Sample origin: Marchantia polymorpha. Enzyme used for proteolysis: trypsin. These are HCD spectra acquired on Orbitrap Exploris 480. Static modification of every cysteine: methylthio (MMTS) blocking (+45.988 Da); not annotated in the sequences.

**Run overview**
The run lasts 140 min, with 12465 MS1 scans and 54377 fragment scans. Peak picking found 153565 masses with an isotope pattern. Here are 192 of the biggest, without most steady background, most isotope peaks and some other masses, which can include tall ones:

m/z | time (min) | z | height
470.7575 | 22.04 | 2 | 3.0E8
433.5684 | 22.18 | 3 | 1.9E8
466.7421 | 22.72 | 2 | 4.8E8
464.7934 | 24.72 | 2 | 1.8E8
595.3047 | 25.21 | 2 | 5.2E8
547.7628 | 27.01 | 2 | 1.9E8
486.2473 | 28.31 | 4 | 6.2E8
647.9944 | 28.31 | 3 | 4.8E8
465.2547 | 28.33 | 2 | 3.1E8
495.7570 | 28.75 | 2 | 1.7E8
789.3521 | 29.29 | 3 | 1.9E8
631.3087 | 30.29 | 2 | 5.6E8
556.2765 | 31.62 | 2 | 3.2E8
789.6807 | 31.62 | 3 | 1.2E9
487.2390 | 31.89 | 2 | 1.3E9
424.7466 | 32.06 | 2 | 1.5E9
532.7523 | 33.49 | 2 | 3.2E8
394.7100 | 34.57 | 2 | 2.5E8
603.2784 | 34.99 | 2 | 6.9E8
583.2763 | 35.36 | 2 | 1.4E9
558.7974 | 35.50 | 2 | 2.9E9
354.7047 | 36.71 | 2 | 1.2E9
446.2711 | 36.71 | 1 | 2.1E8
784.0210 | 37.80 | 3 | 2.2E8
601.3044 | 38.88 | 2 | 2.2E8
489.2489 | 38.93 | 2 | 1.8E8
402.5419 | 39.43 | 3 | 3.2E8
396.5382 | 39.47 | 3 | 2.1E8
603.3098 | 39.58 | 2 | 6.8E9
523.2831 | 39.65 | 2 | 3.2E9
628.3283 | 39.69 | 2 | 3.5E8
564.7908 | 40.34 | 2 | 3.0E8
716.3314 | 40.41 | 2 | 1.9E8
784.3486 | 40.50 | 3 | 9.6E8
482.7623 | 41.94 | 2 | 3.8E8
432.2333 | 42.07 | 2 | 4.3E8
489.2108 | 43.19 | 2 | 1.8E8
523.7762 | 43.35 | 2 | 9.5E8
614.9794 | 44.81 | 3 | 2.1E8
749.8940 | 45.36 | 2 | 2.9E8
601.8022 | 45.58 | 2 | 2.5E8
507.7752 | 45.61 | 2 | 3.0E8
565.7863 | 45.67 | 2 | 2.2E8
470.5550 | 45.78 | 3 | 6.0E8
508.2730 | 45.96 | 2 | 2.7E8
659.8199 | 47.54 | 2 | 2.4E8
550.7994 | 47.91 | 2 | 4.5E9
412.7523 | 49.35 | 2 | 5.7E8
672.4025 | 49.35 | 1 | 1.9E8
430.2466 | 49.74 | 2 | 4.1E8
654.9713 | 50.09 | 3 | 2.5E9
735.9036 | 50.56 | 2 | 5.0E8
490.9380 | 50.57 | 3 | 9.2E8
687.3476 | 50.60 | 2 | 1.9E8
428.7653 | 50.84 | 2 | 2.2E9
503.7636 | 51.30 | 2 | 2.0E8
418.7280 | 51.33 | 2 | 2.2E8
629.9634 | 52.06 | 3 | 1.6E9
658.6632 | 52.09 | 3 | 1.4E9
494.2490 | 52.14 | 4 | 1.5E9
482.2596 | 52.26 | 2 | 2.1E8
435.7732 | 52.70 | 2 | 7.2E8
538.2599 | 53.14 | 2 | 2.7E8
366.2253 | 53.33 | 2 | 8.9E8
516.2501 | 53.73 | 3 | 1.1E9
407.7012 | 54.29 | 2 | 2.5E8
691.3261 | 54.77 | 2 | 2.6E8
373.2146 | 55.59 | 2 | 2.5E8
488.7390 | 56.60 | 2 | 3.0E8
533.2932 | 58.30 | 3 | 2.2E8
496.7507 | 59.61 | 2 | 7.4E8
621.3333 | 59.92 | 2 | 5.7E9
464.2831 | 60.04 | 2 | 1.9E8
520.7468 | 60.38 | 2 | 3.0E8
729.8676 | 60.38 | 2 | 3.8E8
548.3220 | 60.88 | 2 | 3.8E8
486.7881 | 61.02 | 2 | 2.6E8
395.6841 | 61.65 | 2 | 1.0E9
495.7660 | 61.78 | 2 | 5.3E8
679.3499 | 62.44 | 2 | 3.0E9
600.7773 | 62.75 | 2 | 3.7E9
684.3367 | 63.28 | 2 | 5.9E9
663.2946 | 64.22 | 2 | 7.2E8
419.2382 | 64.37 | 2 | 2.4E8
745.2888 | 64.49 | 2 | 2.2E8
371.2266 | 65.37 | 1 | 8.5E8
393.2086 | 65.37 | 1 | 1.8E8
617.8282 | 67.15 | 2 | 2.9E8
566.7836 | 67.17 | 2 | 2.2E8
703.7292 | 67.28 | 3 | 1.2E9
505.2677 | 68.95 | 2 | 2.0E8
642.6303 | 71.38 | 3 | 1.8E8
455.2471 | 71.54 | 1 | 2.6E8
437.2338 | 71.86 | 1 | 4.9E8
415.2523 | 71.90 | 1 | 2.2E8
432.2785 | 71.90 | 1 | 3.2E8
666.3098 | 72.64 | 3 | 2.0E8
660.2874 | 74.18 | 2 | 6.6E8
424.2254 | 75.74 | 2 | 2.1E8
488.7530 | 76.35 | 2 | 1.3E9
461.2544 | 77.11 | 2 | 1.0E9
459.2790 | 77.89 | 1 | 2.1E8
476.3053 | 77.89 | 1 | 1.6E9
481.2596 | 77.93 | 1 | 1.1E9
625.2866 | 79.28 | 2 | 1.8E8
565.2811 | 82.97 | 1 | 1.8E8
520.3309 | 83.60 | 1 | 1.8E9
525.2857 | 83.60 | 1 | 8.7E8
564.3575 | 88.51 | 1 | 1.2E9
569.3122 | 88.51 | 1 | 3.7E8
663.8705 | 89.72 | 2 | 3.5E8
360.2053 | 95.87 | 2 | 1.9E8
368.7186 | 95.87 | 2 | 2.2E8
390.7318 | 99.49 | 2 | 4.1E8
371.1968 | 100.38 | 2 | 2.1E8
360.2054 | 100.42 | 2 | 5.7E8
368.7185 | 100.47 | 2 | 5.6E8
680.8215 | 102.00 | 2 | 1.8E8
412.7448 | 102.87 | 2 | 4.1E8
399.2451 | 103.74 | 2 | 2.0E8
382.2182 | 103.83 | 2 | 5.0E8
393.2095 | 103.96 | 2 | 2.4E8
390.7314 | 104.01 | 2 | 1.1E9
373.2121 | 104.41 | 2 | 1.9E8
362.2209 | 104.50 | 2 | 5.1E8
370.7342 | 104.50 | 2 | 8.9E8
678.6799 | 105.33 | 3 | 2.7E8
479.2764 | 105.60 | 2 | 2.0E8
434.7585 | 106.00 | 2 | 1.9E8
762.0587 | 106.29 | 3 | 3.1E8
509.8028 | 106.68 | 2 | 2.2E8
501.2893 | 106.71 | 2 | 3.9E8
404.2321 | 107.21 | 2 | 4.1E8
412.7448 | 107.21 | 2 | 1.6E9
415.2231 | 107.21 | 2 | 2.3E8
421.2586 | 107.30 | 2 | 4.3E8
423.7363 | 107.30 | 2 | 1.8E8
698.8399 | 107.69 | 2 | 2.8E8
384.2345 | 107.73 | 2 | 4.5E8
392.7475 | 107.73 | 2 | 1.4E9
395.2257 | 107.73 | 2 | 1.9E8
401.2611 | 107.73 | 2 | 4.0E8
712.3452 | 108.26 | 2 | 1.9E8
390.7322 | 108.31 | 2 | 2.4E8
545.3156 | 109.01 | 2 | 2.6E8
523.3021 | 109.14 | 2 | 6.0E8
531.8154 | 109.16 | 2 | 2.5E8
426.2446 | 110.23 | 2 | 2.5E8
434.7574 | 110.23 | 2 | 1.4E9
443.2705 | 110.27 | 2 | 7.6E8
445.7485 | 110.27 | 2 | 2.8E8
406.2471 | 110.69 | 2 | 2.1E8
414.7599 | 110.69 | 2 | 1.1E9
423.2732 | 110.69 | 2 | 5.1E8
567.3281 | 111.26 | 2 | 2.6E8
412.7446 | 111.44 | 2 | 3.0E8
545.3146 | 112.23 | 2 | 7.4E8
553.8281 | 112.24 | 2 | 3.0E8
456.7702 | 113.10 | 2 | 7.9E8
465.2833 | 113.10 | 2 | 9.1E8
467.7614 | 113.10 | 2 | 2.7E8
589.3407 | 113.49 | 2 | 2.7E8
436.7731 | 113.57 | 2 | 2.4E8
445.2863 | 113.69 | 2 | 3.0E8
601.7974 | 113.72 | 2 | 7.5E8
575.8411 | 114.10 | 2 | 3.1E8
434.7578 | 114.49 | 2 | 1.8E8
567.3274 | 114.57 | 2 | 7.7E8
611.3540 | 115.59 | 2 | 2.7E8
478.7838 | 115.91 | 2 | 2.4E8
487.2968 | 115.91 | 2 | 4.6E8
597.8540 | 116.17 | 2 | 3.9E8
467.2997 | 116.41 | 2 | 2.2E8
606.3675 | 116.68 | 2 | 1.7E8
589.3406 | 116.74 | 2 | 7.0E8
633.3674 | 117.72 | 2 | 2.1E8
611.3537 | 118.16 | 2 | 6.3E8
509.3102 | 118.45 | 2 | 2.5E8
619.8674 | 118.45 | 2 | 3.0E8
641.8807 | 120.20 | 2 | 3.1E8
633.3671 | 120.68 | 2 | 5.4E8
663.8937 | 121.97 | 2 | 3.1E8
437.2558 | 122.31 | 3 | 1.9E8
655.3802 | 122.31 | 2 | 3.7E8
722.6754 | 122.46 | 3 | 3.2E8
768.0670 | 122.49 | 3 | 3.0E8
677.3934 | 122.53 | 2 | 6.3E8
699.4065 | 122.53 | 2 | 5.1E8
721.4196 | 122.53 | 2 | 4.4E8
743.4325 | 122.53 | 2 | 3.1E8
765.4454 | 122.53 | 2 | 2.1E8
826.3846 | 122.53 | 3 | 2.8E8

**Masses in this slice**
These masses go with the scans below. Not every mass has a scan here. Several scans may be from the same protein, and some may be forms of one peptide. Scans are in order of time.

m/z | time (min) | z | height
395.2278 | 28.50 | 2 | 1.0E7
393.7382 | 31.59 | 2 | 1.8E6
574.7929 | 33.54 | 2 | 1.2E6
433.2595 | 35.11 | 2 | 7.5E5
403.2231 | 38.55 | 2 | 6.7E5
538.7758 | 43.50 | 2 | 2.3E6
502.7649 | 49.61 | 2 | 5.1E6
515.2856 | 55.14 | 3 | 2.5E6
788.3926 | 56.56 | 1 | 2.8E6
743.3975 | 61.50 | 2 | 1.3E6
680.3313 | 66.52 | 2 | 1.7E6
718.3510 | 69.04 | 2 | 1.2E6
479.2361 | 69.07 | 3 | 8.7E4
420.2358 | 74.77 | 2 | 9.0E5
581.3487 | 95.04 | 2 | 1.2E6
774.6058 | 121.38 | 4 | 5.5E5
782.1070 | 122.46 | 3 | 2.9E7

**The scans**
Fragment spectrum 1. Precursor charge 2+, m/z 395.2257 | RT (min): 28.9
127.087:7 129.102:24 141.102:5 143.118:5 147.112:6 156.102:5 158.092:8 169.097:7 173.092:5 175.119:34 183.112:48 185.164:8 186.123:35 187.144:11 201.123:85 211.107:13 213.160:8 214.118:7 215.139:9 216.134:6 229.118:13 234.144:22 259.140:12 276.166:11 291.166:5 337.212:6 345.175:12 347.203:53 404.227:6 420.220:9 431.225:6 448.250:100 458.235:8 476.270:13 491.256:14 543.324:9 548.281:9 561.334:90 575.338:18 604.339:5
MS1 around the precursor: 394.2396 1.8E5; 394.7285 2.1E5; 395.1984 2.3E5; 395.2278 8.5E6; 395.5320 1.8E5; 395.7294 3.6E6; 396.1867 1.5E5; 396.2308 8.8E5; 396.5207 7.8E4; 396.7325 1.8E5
Ranking:
1. EVLTATR 0.99
From: Protein kinase domain-containing protein (AXG93_2294s1280, A0A176WEH8)
Peak identities: {"y_1-NH3": 158.092, "int(TA)": 173.092, "y_1": 175.119, "int(VL-CO)": 185.164, "int(LT-CO)": 187.144, "a_2": 201.123, "b_2-H2O": 211.107, "int(VL)": 213.160, "int(LT)": 215.139, "b_2": 229.118, "y_2-NH3": 259.140, "y_2": 276.166, "y_3": 347.203, "y_4-NH3": 431.225, "y_4": 448.250, "y_5-H2O": 543.324, "y_5": 561.334}

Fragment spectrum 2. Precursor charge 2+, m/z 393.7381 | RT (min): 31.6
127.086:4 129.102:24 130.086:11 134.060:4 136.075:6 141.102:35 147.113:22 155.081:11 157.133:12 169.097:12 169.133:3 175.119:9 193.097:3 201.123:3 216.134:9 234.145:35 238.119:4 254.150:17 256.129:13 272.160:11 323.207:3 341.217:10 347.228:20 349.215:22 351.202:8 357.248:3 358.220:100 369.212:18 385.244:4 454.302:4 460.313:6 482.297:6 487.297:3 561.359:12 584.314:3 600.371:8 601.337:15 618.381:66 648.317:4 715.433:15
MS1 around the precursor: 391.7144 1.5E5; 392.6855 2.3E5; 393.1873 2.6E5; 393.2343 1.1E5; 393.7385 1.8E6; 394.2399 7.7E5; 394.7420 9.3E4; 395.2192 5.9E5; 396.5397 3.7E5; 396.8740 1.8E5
Ranking:
1. APGTIISK 0.99
From: aspartate kinase (AXG93_3415s1120, A0A176WGT5)
Peak identities: {"int(PG-CO)": 127.086, "y_1-H2O": 129.102, "y_1-NH3": 130.086, "a_2": 141.102, "y_1": 147.113, "int(PG)": 155.081, "b_2": 169.097, "int(IS)": 201.123, "y_2-H2O": 216.134, "y_2": 234.145, "int(PGT-H2O)": 238.119, "int(GTI-H2O)": 254.150, "int(PGT)": 256.129, "int(GTI)": 272.160, "y_3": 347.228, "y_7-H2O++": 349.215, "y_7++": 358.220, "int(PGTI)": 369.212, "int(GTII)": 385.244, "y_4": 460.313, "int(PGTII)": 482.297, "y_5": 561.359, "y_6-H2O": 600.371, "y_6": 618.381, "y_7": 715.433}

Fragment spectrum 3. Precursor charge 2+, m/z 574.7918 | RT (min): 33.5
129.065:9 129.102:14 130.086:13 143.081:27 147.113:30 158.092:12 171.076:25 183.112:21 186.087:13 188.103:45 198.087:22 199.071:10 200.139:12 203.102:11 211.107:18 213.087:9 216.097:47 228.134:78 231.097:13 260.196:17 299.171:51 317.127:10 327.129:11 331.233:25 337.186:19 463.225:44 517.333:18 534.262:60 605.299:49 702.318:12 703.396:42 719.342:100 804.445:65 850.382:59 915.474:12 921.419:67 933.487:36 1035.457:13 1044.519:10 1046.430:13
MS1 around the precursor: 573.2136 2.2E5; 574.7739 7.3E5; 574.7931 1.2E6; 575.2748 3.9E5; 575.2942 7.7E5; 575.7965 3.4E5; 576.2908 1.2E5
Ranking:
1. NTETGESVAIK 0.99
From: non-specific serine/threonine protein kinase (AXG93_620s1200, A0A176VS54)
Peak identities: {"y_1-H2O": 129.102, "y_1-NH3": 130.086, "y_1": 147.113, "a_2": 188.103, "b_2-H2O": 198.087, "b_2-NH3": 199.071, "b_2": 216.097, "y_2": 260.196, "b_3-H2O": 327.129, "y_3": 331.233, "y_5": 517.333, "y_7": 703.396, "y_8": 804.445, "y_9-H2O": 915.474, "y_9": 933.487}
Apparently also in the isolation window: LNAMNAAGSSGR, charge 2, m/z 574.77; its peaks: b_2 228.134, b_3 299.171, y_5 463.225, y_6 534.262, y_7 605.299, y_8 719.342, y_9 850.382, y_10 921.419, y_11 1035.457

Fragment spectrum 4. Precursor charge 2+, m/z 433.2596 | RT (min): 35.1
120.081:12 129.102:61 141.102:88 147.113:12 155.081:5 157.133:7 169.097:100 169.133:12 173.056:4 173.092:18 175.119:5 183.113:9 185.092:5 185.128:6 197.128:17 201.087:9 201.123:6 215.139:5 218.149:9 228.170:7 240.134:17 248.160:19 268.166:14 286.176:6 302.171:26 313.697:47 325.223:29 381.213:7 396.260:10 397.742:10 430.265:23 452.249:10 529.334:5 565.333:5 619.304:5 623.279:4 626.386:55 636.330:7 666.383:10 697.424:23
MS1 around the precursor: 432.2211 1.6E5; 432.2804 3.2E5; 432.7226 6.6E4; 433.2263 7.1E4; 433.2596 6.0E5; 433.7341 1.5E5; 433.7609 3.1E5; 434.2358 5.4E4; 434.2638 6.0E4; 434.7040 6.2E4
Ranking:
1. APAPVKPSV 0.99
From: Major facilitator superfamily (MFS) profile domain-containing protein (AXG93_2506s1030, A0A176VZ04)
Peak identities: {"a_2": 141.102, "b_2": 169.097, "int(PV-CO)": 169.133, "int(PS)": 185.092, "int(PV)": 197.128, "int(VK)": 228.170, "b_3": 240.134, "int(APV)": 268.166, "y_3": 302.171, "y_6++": 313.697, "int(PVK)": 325.223, "int(APVK)": 396.260, "y_8++": 397.742, "y_4": 430.265, "y_5": 529.334, "y_6": 626.386, "y_7": 697.424}

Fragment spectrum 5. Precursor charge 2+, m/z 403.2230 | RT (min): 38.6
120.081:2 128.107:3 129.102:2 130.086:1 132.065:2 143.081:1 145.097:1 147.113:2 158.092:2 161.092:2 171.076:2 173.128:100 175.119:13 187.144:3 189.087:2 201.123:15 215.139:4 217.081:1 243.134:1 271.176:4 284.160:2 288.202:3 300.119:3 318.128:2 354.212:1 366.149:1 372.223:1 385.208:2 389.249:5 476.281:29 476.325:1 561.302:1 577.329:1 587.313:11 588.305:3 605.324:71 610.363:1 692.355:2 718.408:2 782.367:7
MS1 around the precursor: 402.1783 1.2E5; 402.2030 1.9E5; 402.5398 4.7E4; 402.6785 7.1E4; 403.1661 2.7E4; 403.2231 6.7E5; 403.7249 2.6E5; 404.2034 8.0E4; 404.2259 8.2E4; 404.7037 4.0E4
Ranking:
1. SLESTIR 0.95
From: Large ribosomal subunit protein uL5c (AXG93_3256s1100, A0A176VLP2)
Peak identities: {"y_1-NH3": 158.092, "int(ST-CO)": 161.092, "int(ST-H2O)": 171.076, "a_2": 173.128, "y_1": 175.119, "int(TI-CO)": 187.144, "int(ST)": 189.087, "b_2": 201.123, "int(TI)": 215.139, "int(ES)": 217.081, "int(LE)": 243.134, "y_2-NH3": 271.176, "y_2": 288.202, "int(EST-H2O)": 300.119, "int(EST)": 318.128, "y_3-NH3": 372.223, "y_3": 389.249, "y_4": 476.281, "y_5-H2O": 587.313, "y_5": 605.324, "y_6": 718.408}

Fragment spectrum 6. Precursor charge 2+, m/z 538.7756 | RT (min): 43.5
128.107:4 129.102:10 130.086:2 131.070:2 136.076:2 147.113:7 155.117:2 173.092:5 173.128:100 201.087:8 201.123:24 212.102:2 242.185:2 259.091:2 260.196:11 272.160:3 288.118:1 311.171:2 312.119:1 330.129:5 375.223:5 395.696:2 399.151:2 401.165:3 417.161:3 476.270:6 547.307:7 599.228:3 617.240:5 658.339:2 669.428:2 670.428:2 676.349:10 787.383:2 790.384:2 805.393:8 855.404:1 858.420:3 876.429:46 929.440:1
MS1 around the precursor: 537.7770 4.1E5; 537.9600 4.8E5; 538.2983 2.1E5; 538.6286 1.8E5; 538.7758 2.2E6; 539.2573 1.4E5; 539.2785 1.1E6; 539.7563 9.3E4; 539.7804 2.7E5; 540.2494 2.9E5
Ranking:
1. TVAEEATDLK 0.99
From: Major facilitator superfamily (MFS) profile domain-containing protein (AXG93_2506s1030, A0A176VZ04)
Peak identities: {"y_1-H2O": 129.102, "y_1-NH3": 130.086, "y_1": 147.113, "int(AT)": 173.092, "a_2": 173.128, "int(AE)": 201.087, "b_2": 201.123, "y_2-H2O": 242.185, "int(EE)": 259.091, "y_2": 260.196, "b_3": 272.160, "int(ATD)": 288.118, "int(AEE-H2O)": 312.119, "int(AEE)": 330.129, "y_3": 375.223, "int(AEEA)": 401.165, "int(EATD)": 417.161, "y_4": 476.270, "y_5": 547.307, "y_6-H2O": 658.339, "y_6": 676.349, "y_7-H2O": 787.383, "y_7": 805.393, "y_8-H2O": 858.420, "y_8": 876.429}

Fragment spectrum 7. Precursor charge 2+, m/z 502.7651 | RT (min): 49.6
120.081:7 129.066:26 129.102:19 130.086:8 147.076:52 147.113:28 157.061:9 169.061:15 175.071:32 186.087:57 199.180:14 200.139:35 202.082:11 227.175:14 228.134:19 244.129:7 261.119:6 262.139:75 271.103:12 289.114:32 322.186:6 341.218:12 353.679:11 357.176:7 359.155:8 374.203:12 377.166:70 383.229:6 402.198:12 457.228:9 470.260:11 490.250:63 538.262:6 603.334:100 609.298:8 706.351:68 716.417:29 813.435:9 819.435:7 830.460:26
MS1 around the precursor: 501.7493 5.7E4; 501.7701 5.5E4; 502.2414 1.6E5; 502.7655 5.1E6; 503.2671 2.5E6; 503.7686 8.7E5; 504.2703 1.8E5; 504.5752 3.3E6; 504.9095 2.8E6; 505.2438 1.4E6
Ranking:
1. SSNILIDDK 0.99
From: Protein kinase domain-containing protein (AXG93_2294s1280, A0A176WEH8)
Peak identities: {"y_1-H2O": 129.102, "y_1-NH3": 130.086, "a_2": 147.076, "y_1": 147.113, "b_2-H2O": 157.061, "b_2": 175.071, "int(IL-CO)": 199.180, "int(NI-CO)": 200.139, "int(SN)": 202.082, "int(IL)": 227.175, "int(NI)": 228.134, "y_2-H2O": 244.129, "a_3": 261.119, "y_2": 262.139, "b_3-H2O": 271.103, "b_3": 289.114, "int(NIL)": 341.218, "y_3-H2O": 359.155, "a_4": 374.203, "y_3": 377.166, "b_4": 402.198, "int(LIDD)": 457.228, "y_4": 490.250, "y_5": 603.334, "y_6": 716.417, "y_7-NH3": 813.435, "y_7": 830.460}

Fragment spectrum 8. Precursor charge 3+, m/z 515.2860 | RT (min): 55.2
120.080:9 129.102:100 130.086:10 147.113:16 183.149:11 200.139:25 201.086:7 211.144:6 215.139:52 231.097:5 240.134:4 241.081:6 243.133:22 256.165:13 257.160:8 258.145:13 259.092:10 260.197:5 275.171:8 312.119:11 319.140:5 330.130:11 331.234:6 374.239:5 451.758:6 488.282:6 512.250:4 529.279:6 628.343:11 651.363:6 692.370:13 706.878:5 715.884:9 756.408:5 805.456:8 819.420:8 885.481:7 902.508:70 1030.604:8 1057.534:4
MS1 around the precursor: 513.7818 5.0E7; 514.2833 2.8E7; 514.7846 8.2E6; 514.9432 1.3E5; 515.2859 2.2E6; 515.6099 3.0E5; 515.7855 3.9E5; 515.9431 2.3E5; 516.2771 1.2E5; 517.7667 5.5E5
Ranking:
1. IEEAAKPLGFNVQK 0.99
From: non-specific serine/threonine protein kinase (AXG93_620s1200, A0A176VS54)
Peak identities: {"imm(F)": 120.080, "y_1-H2O": 129.102, "y_1-NH3": 130.086, "y_1": 147.113, "int(PL-CO)": 183.149, "int(AK)": 200.139, "int(EA)": 201.086, "int(PL)": 211.144, "a_2": 215.139, "int(EE-CO)": 231.097, "int(EE-H2O)": 241.081, "b_2": 243.133, "y_2-H2O": 257.160, "y_2-NH3": 258.145, "int(EE)": 259.092, "y_2": 275.171, "int(EEA-H2O)": 312.119, "int(GFN)": 319.140, "int(EEA)": 330.130, "y_3": 374.239, "y_8++": 451.758, "y_4": 488.282, "int(PLGFN)": 529.279, "int(PLGFNV)": 628.343, "y_12++": 651.363, "y_6": 692.370, "y_13-H2O++": 706.878, "y_13++": 715.884, "y_7": 805.456, "y_8-NH3": 885.481, "y_8": 902.508, "y_9": 1030.604}

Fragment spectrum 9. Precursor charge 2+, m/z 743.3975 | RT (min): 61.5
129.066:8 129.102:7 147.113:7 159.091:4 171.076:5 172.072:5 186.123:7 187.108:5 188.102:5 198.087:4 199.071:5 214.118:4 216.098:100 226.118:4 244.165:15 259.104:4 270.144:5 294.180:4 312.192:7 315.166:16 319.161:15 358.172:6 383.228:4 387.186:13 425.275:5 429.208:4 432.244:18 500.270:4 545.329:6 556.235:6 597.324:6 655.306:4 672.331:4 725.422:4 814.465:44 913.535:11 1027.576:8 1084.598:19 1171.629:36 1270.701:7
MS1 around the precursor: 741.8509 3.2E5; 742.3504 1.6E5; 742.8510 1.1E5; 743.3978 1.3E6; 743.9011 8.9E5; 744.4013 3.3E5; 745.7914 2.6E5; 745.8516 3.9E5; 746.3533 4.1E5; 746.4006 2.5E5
Ranking:
1. TNVSGNVAPTIIGDK 0.99
From: Uncharacterized protein (AXG93_1052s1320, A0A176VU33)
Peak identities: {"y_1-H2O": 129.102, "y_1": 147.113, "int(GN)": 172.072, "int(NV-CO)": 186.123, "int(VS)": 187.108, "a_2": 188.102, "b_2-H2O": 198.087, "b_2-NH3": 199.071, "int(NV)": 214.118, "b_2": 216.098, "int(SGN)": 259.104, "int(APT)": 270.144, "int(PTI-H2O)": 294.180, "int(PTI)": 312.192, "b_3": 315.166, "y_3": 319.161, "int(NVSG)": 358.172, "int(APTI)": 383.228, "int(PTII)": 425.275, "y_4": 432.244, "y_5": 545.329, "b_6-NH3": 556.235, "int(PTIIGD)": 597.324, "b_7-NH3": 655.306, "b_7": 672.331, "y_7-H2O": 725.422, "y_8": 814.465, "y_9": 913.535, "y_10": 1027.576, "y_11": 1084.598, "y_12": 1171.629, "y_13": 1270.701}

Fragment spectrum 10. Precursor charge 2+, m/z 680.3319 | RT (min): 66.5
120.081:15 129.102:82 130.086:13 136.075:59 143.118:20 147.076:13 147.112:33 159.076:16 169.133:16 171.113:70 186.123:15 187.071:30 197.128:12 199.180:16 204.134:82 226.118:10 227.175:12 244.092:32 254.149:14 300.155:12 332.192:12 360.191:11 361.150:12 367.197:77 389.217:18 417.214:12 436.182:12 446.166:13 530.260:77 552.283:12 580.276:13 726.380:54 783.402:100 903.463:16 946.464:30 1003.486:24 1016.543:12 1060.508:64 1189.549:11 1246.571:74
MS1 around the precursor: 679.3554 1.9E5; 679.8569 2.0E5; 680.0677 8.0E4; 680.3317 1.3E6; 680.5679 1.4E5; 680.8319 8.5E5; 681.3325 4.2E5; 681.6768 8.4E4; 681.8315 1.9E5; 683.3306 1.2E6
Ranking:
1. IGEGGYGPVYYGK 0.99
From: Protein kinase domain-containing protein (AXG93_2294s1280, A0A176WEH8)
Peak identities: {"y_1-H2O": 129.102, "y_1-NH3": 130.086, "imm(Y)": 136.075, "a_2": 143.118, "y_1": 147.112, "int(GE-CO)": 159.076, "int(PV-CO)": 169.133, "b_2": 171.113, "y_2-H2O": 186.123, "int(GE)": 187.071, "int(PV)": 197.128, "y_2": 204.134, "int(GEG)": 244.092, "int(GPV)": 254.149, "b_3": 300.155, "int(PVY)": 360.191, "y_3": 367.197, "int(YGPV)": 417.214, "y_4": 530.260, "int(PVYYG)": 580.276, "y_6": 726.380, "y_7": 783.402, "y_8": 946.464, "y_9": 1003.486, "y_10": 1060.508, "y_11": 1189.549, "y_12": 1246.571}

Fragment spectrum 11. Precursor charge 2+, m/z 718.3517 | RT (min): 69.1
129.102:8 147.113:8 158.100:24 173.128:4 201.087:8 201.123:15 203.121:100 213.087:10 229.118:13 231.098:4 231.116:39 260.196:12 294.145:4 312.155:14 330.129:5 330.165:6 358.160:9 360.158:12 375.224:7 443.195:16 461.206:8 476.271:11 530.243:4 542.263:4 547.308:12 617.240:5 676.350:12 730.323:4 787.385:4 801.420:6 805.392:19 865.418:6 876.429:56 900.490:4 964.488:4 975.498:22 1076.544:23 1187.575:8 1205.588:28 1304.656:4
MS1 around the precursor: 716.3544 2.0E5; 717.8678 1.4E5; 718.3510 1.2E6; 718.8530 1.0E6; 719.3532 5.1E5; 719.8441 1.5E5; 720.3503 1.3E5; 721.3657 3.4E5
Against scan 6, this peptide measures about 359.15 Da heavier. Shared peaks include that scan's y_1, y_2, y_3, y_4, y_5, y_6, y_7 and y_8.
Ranking:
1. MVETVAEEATDLK 0.99
From: Major facilitator superfamily (MFS) profile domain-containing protein (AXG93_2506s1030, A0A176VZ04)
Peak identities: {"y_1-H2O": 129.102, "y_1": 147.113, "int(TV-CO)": 173.128, "int(AE)": 201.087, "int(TV)": 201.123, "a_2": 203.121, "int(ET-H2O)": 213.087, "int(VE)": 229.118, "int(ET)": 231.098, "b_2": 231.116, "y_2": 260.196, "int(AEE)": 330.129, "y_6-NH3++": 330.165, "b_3": 360.158, "y_3": 375.224, "b_4-H2O": 443.195, "b_4": 461.206, "y_4": 476.271, "b_5-H2O": 542.263, "y_5": 547.308, "y_6": 676.350, "y_7-H2O": 787.385, "y_7": 805.392, "y_8": 876.429, "y_9": 975.498, "y_10": 1076.544, "y_11-H2O": 1187.575, "y_11": 1205.588, "y_12": 1304.656}

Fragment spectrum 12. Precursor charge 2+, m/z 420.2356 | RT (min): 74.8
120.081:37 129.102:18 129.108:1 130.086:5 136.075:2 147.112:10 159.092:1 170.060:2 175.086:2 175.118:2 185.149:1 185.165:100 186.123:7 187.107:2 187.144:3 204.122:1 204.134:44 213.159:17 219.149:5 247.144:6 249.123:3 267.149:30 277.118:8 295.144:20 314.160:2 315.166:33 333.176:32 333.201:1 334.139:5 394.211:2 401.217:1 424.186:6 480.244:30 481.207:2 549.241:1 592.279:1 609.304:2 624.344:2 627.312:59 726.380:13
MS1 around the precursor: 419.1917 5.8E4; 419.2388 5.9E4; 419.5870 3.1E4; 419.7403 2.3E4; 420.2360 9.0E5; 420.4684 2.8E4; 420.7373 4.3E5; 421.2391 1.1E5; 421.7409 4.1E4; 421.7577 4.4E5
Ranking:
1. LVFFEGK 0.99
From: non-specific serine/threonine protein kinase (Mp_1g21280, A0AAF6ASL2)
Peak identities: {"imm(F)": 120.081, "y_1-H2O": 129.102, "y_1-NH3": 130.086, "y_1": 147.112, "a_2": 185.165, "y_2-H2O": 186.123, "y_2-NH3": 187.107, "y_2": 204.134, "b_2": 213.159, "int(VF-CO)": 219.149, "int(VF)": 247.144, "int(FE-CO)": 249.123, "int(FF-CO)": 267.149, "int(FE)": 277.118, "int(FF)": 295.144, "y_5++": 314.160, "y_3-H2O": 315.166, "y_3": 333.176, "int(FEG)": 334.139, "int(VFF)": 394.211, "int(FFE)": 424.186, "y_4": 480.244, "int(FFEG)": 481.207, "y_5-H2O": 609.304, "y_5": 627.312, "y_6": 726.380}

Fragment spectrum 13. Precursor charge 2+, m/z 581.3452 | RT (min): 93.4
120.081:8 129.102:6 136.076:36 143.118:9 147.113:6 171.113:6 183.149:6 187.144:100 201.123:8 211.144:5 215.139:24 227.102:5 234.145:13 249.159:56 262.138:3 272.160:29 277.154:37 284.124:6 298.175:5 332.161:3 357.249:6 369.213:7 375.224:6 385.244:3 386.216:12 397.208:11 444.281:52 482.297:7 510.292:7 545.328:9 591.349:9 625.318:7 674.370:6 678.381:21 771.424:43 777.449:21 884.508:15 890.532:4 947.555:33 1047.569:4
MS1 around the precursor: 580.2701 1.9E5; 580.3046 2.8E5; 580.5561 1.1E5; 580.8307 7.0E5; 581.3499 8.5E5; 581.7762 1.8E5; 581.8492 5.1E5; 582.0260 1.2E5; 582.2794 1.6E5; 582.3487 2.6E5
Ranking:
1. TLGLVSFPISK 0.99
From: C2 domain-containing protein (AXG93_3810s1000, A0A176VE83)
Peak identities: {"imm(F)": 120.081, "y_1-H2O": 129.102, "int(LG-CO)": 143.118, "y_1": 147.113, "int(LG)": 171.113, "int(PI-CO)": 183.149, "a_2": 187.144, "int(IS)": 201.123, "int(PI)": 211.144, "b_2": 215.139, "y_2": 234.145, "b_3": 272.160, "int(PIS)": 298.175, "int(SFP)": 332.161, "a_4": 357.249, "b_4": 385.244, "y_4": 444.281, "y_5": 591.349, "y_6": 678.381, "y_7": 777.449, "y_8": 890.532, "y_9": 947.555}
Apparently also in the isolation window: IYLPEGLLDK, charge 2, m/z 580.83; its peaks: y_2 262.138, b_2 277.154, y_3 375.224, y_5 545.328, y_6 674.370, y_7 771.424, y_8 884.508, y_9 1047.569

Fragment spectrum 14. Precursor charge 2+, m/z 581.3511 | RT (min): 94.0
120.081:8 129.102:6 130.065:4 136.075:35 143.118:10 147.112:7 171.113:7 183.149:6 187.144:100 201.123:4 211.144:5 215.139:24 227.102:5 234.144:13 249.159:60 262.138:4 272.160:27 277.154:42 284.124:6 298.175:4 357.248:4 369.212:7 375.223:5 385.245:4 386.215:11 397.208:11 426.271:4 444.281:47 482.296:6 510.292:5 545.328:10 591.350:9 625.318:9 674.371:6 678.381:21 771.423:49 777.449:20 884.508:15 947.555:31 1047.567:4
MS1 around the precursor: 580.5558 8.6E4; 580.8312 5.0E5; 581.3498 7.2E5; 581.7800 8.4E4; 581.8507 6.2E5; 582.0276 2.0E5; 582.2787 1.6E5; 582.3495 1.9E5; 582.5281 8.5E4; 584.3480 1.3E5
The same precursor as scan 13. The peaks in common include scan 13's b_4, y_1, y_2, y_4, y_5, y_6, y_7 and y_9.
Ranking:
1. TLGLVSFPISK 0.90
From: C2 domain-containing protein (AXG93_3810s1000, A0A176VE83)
Peak identities: {"imm(F)": 120.081, "y_1-H2O": 129.102, "int(LG-CO)": 143.118, "y_1": 147.112, "int(LG)": 171.113, "int(PI-CO)": 183.149, "a_2": 187.144, "int(IS)": 201.123, "int(PI)": 211.144, "b_2": 215.139, "y_2": 234.144, "b_3": 272.160, "int(PIS)": 298.175, "a_4": 357.248, "b_4": 385.245, "y_4-H2O": 426.271, "y_4": 444.281, "y_5": 591.350, "y_6": 678.381, "y_7": 777.449, "y_9": 947.555}
Apparently also in the isolation window: IYLPEGLLDK, charge 2, m/z 580.83; its peaks: y_2 262.138, b_2 277.154, y_3 375.223, y_5 545.328, y_6 674.371, y_7 771.423, y_8 884.508, y_9 1047.567

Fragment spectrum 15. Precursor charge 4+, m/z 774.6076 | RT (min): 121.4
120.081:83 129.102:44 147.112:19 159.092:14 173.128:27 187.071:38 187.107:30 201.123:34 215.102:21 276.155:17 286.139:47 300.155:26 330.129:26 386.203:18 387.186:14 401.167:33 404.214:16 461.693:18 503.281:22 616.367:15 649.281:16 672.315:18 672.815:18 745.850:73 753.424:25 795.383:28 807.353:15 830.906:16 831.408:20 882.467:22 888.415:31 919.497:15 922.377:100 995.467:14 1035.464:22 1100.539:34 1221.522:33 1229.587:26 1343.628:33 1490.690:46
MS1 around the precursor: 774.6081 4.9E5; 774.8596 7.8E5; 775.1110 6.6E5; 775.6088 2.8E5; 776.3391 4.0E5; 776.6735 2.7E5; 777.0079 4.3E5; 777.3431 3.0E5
Ranking:
1. FKEEDSADLADVDAVFNESMEHLVQEK 0.99
From: non-specific serine/threonine protein kinase (AXG93_620s1200, A0A176VS54)
Peak identities: {"imm(F)": 120.081, "y_1-H2O": 129.102, "y_1": 147.112, "int(AD)": 187.071, "int(DV-CO)": 187.107, "int(DV)": 215.102, "y_2": 276.155, "int(ADV)": 286.139, "int(ADL)": 300.155, "int(DVD)": 330.129, "y_3-H2O": 386.203, "y_3-NH3": 387.186, "int(ADVD)": 401.167, "y_3": 404.214, "b_8++": 461.693, "y_4": 503.281, "y_5": 616.367, "b_5": 649.281, "y_11++": 672.315, "y_11++ M+1": 672.815, "y_12++": 745.850, "y_6": 753.424, "y_13++": 795.383, "b_7": 807.353, "y_14++": 830.906, "y_14++ M+1": 831.408, "y_7": 882.467, "y_15++": 888.415, "b_8": 922.377, "y_17++": 995.467, "b_9": 1035.464, "y_9": 1100.539, "b_11": 1221.522, "y_10": 1229.587, "y_11": 1343.628, "y_12": 1490.690}

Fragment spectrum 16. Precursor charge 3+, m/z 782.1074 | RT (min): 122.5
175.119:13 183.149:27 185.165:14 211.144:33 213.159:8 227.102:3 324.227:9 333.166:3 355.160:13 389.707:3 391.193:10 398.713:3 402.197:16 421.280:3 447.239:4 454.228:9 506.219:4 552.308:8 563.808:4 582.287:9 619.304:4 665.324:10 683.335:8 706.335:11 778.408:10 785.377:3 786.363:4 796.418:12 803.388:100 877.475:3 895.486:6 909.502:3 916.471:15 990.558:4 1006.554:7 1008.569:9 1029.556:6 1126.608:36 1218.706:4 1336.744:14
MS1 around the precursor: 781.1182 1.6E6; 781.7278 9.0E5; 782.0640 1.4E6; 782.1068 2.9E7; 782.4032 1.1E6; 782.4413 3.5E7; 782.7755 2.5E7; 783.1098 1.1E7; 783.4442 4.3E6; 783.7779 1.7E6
Ranking:
1. LVPEQVQTLPLPLLPSLDTDR 0.99
From: C2 domain-containing protein (AXG93_3810s1000, A0A176VE83)
Peak identities: {"y_1": 175.119, "int(LP-CO)": 183.149, "a_2": 185.165, "int(LP)": 211.144, "b_2": 213.159, "int(PE)": 227.102, "int(LPL)": 324.227, "int(PEQ)": 355.160, "y_3": 391.193, "y_7++": 402.197, "int(LPLP)": 421.280, "int(VPEQ)": 454.228, "y_4": 506.219, "y_10++": 563.808, "int(PEQVQ)": 582.287, "y_5": 619.304, "int(PEQVQT)": 683.335, "y_6": 706.335, "y_7-H2O": 785.377, "y_7-NH3": 786.363, "y_7": 803.388, "b_8-H2O": 877.475, "b_8": 895.486, "y_8": 916.471, "b_9-H2O": 990.558, "b_9": 1008.569, "y_9": 1029.556, "y_10": 1126.608, "b_11": 1218.706, "y_12": 1336.744}

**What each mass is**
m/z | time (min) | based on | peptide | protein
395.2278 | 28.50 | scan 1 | EVLTATR | Protein kinase domain-containing protein (A0A176WEH8)
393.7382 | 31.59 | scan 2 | APGTIISK | aspartate kinase (A0A176WGT5)
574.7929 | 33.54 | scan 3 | NTETGESVAIK | non-specific serine/threonine protein kinase (A0A176VS54)
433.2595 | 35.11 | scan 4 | APAPVKPSV | Major facilitator superfamily (MFS) profile domain-containing protein (A0A176VZ04)
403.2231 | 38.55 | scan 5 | SLESTIR | Large ribosomal subunit protein uL5c (A0A176VLP2)
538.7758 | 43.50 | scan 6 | TVAEEATDLK | Major facilitator superfamily (MFS) profile domain-containing protein (A0A176VZ04)
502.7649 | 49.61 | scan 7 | SSNILIDDK | Protein kinase domain-containing protein (A0A176WEH8)
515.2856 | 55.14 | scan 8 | IEEAAKPLGFNVQK | non-specific serine/threonine protein kinase (A0A176VS54)
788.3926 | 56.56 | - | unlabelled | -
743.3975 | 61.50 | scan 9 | TNVSGNVAPTIIGDK | Uncharacterized protein (A0A176VU33)
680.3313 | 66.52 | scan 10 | IGEGGYGPVYYGK | Protein kinase domain-containing protein (A0A176WEH8)
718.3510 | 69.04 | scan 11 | MVETVAEEATDLK | Major facilitator superfamily (MFS) profile domain-containing protein (A0A176VZ04)
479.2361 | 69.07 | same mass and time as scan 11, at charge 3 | MVETVAEEATDLK | Major facilitator superfamily (MFS) profile domain-containing protein (A0A176VZ04)
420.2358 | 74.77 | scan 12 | LVFFEGK | non-specific serine/threonine protein kinase (A0AAF6ASL2)
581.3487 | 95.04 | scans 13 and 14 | TLGLVSFPISK | C2 domain-containing protein (A0A176VE83)
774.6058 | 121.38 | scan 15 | FKEEDSADLADVDAVFNESMEHLVQEK | non-specific serine/threonine protein kinase (A0A176VS54)
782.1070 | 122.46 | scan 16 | LVPEQVQTLPLPLLPSLDTDR | C2 domain-containing protein (A0A176VE83)

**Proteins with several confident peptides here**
- Scans 1, 7 and 10: 3 peptides of Protein kinase domain-containing protein (AXG93_2294s1280, A0A176WEH8). These scans cover residues 608-614, 620-632 and 743-751 of its 919 residues.
- Scans 3, 8 and 15: 3 peptides of non-specific serine/threonine protein kinase (AXG93_620s1200, A0A176VS54). These scans cover residues 32-42, 277-303 and 355-368 of its 441 residues.
- Scans 4, 6 and 11: 3 peptides of Major facilitator superfamily (MFS) profile domain-containing protein (AXG93_2506s1030, A0A176VZ04). These scans cover residues 31-43 and 526-534 of its 534 residues.
- Scans 13, 14 and 16: 2 peptides of C2 domain-containing protein (AXG93_3810s1000, A0A176VE83). These scans cover residues 342-373 of its 486 residues.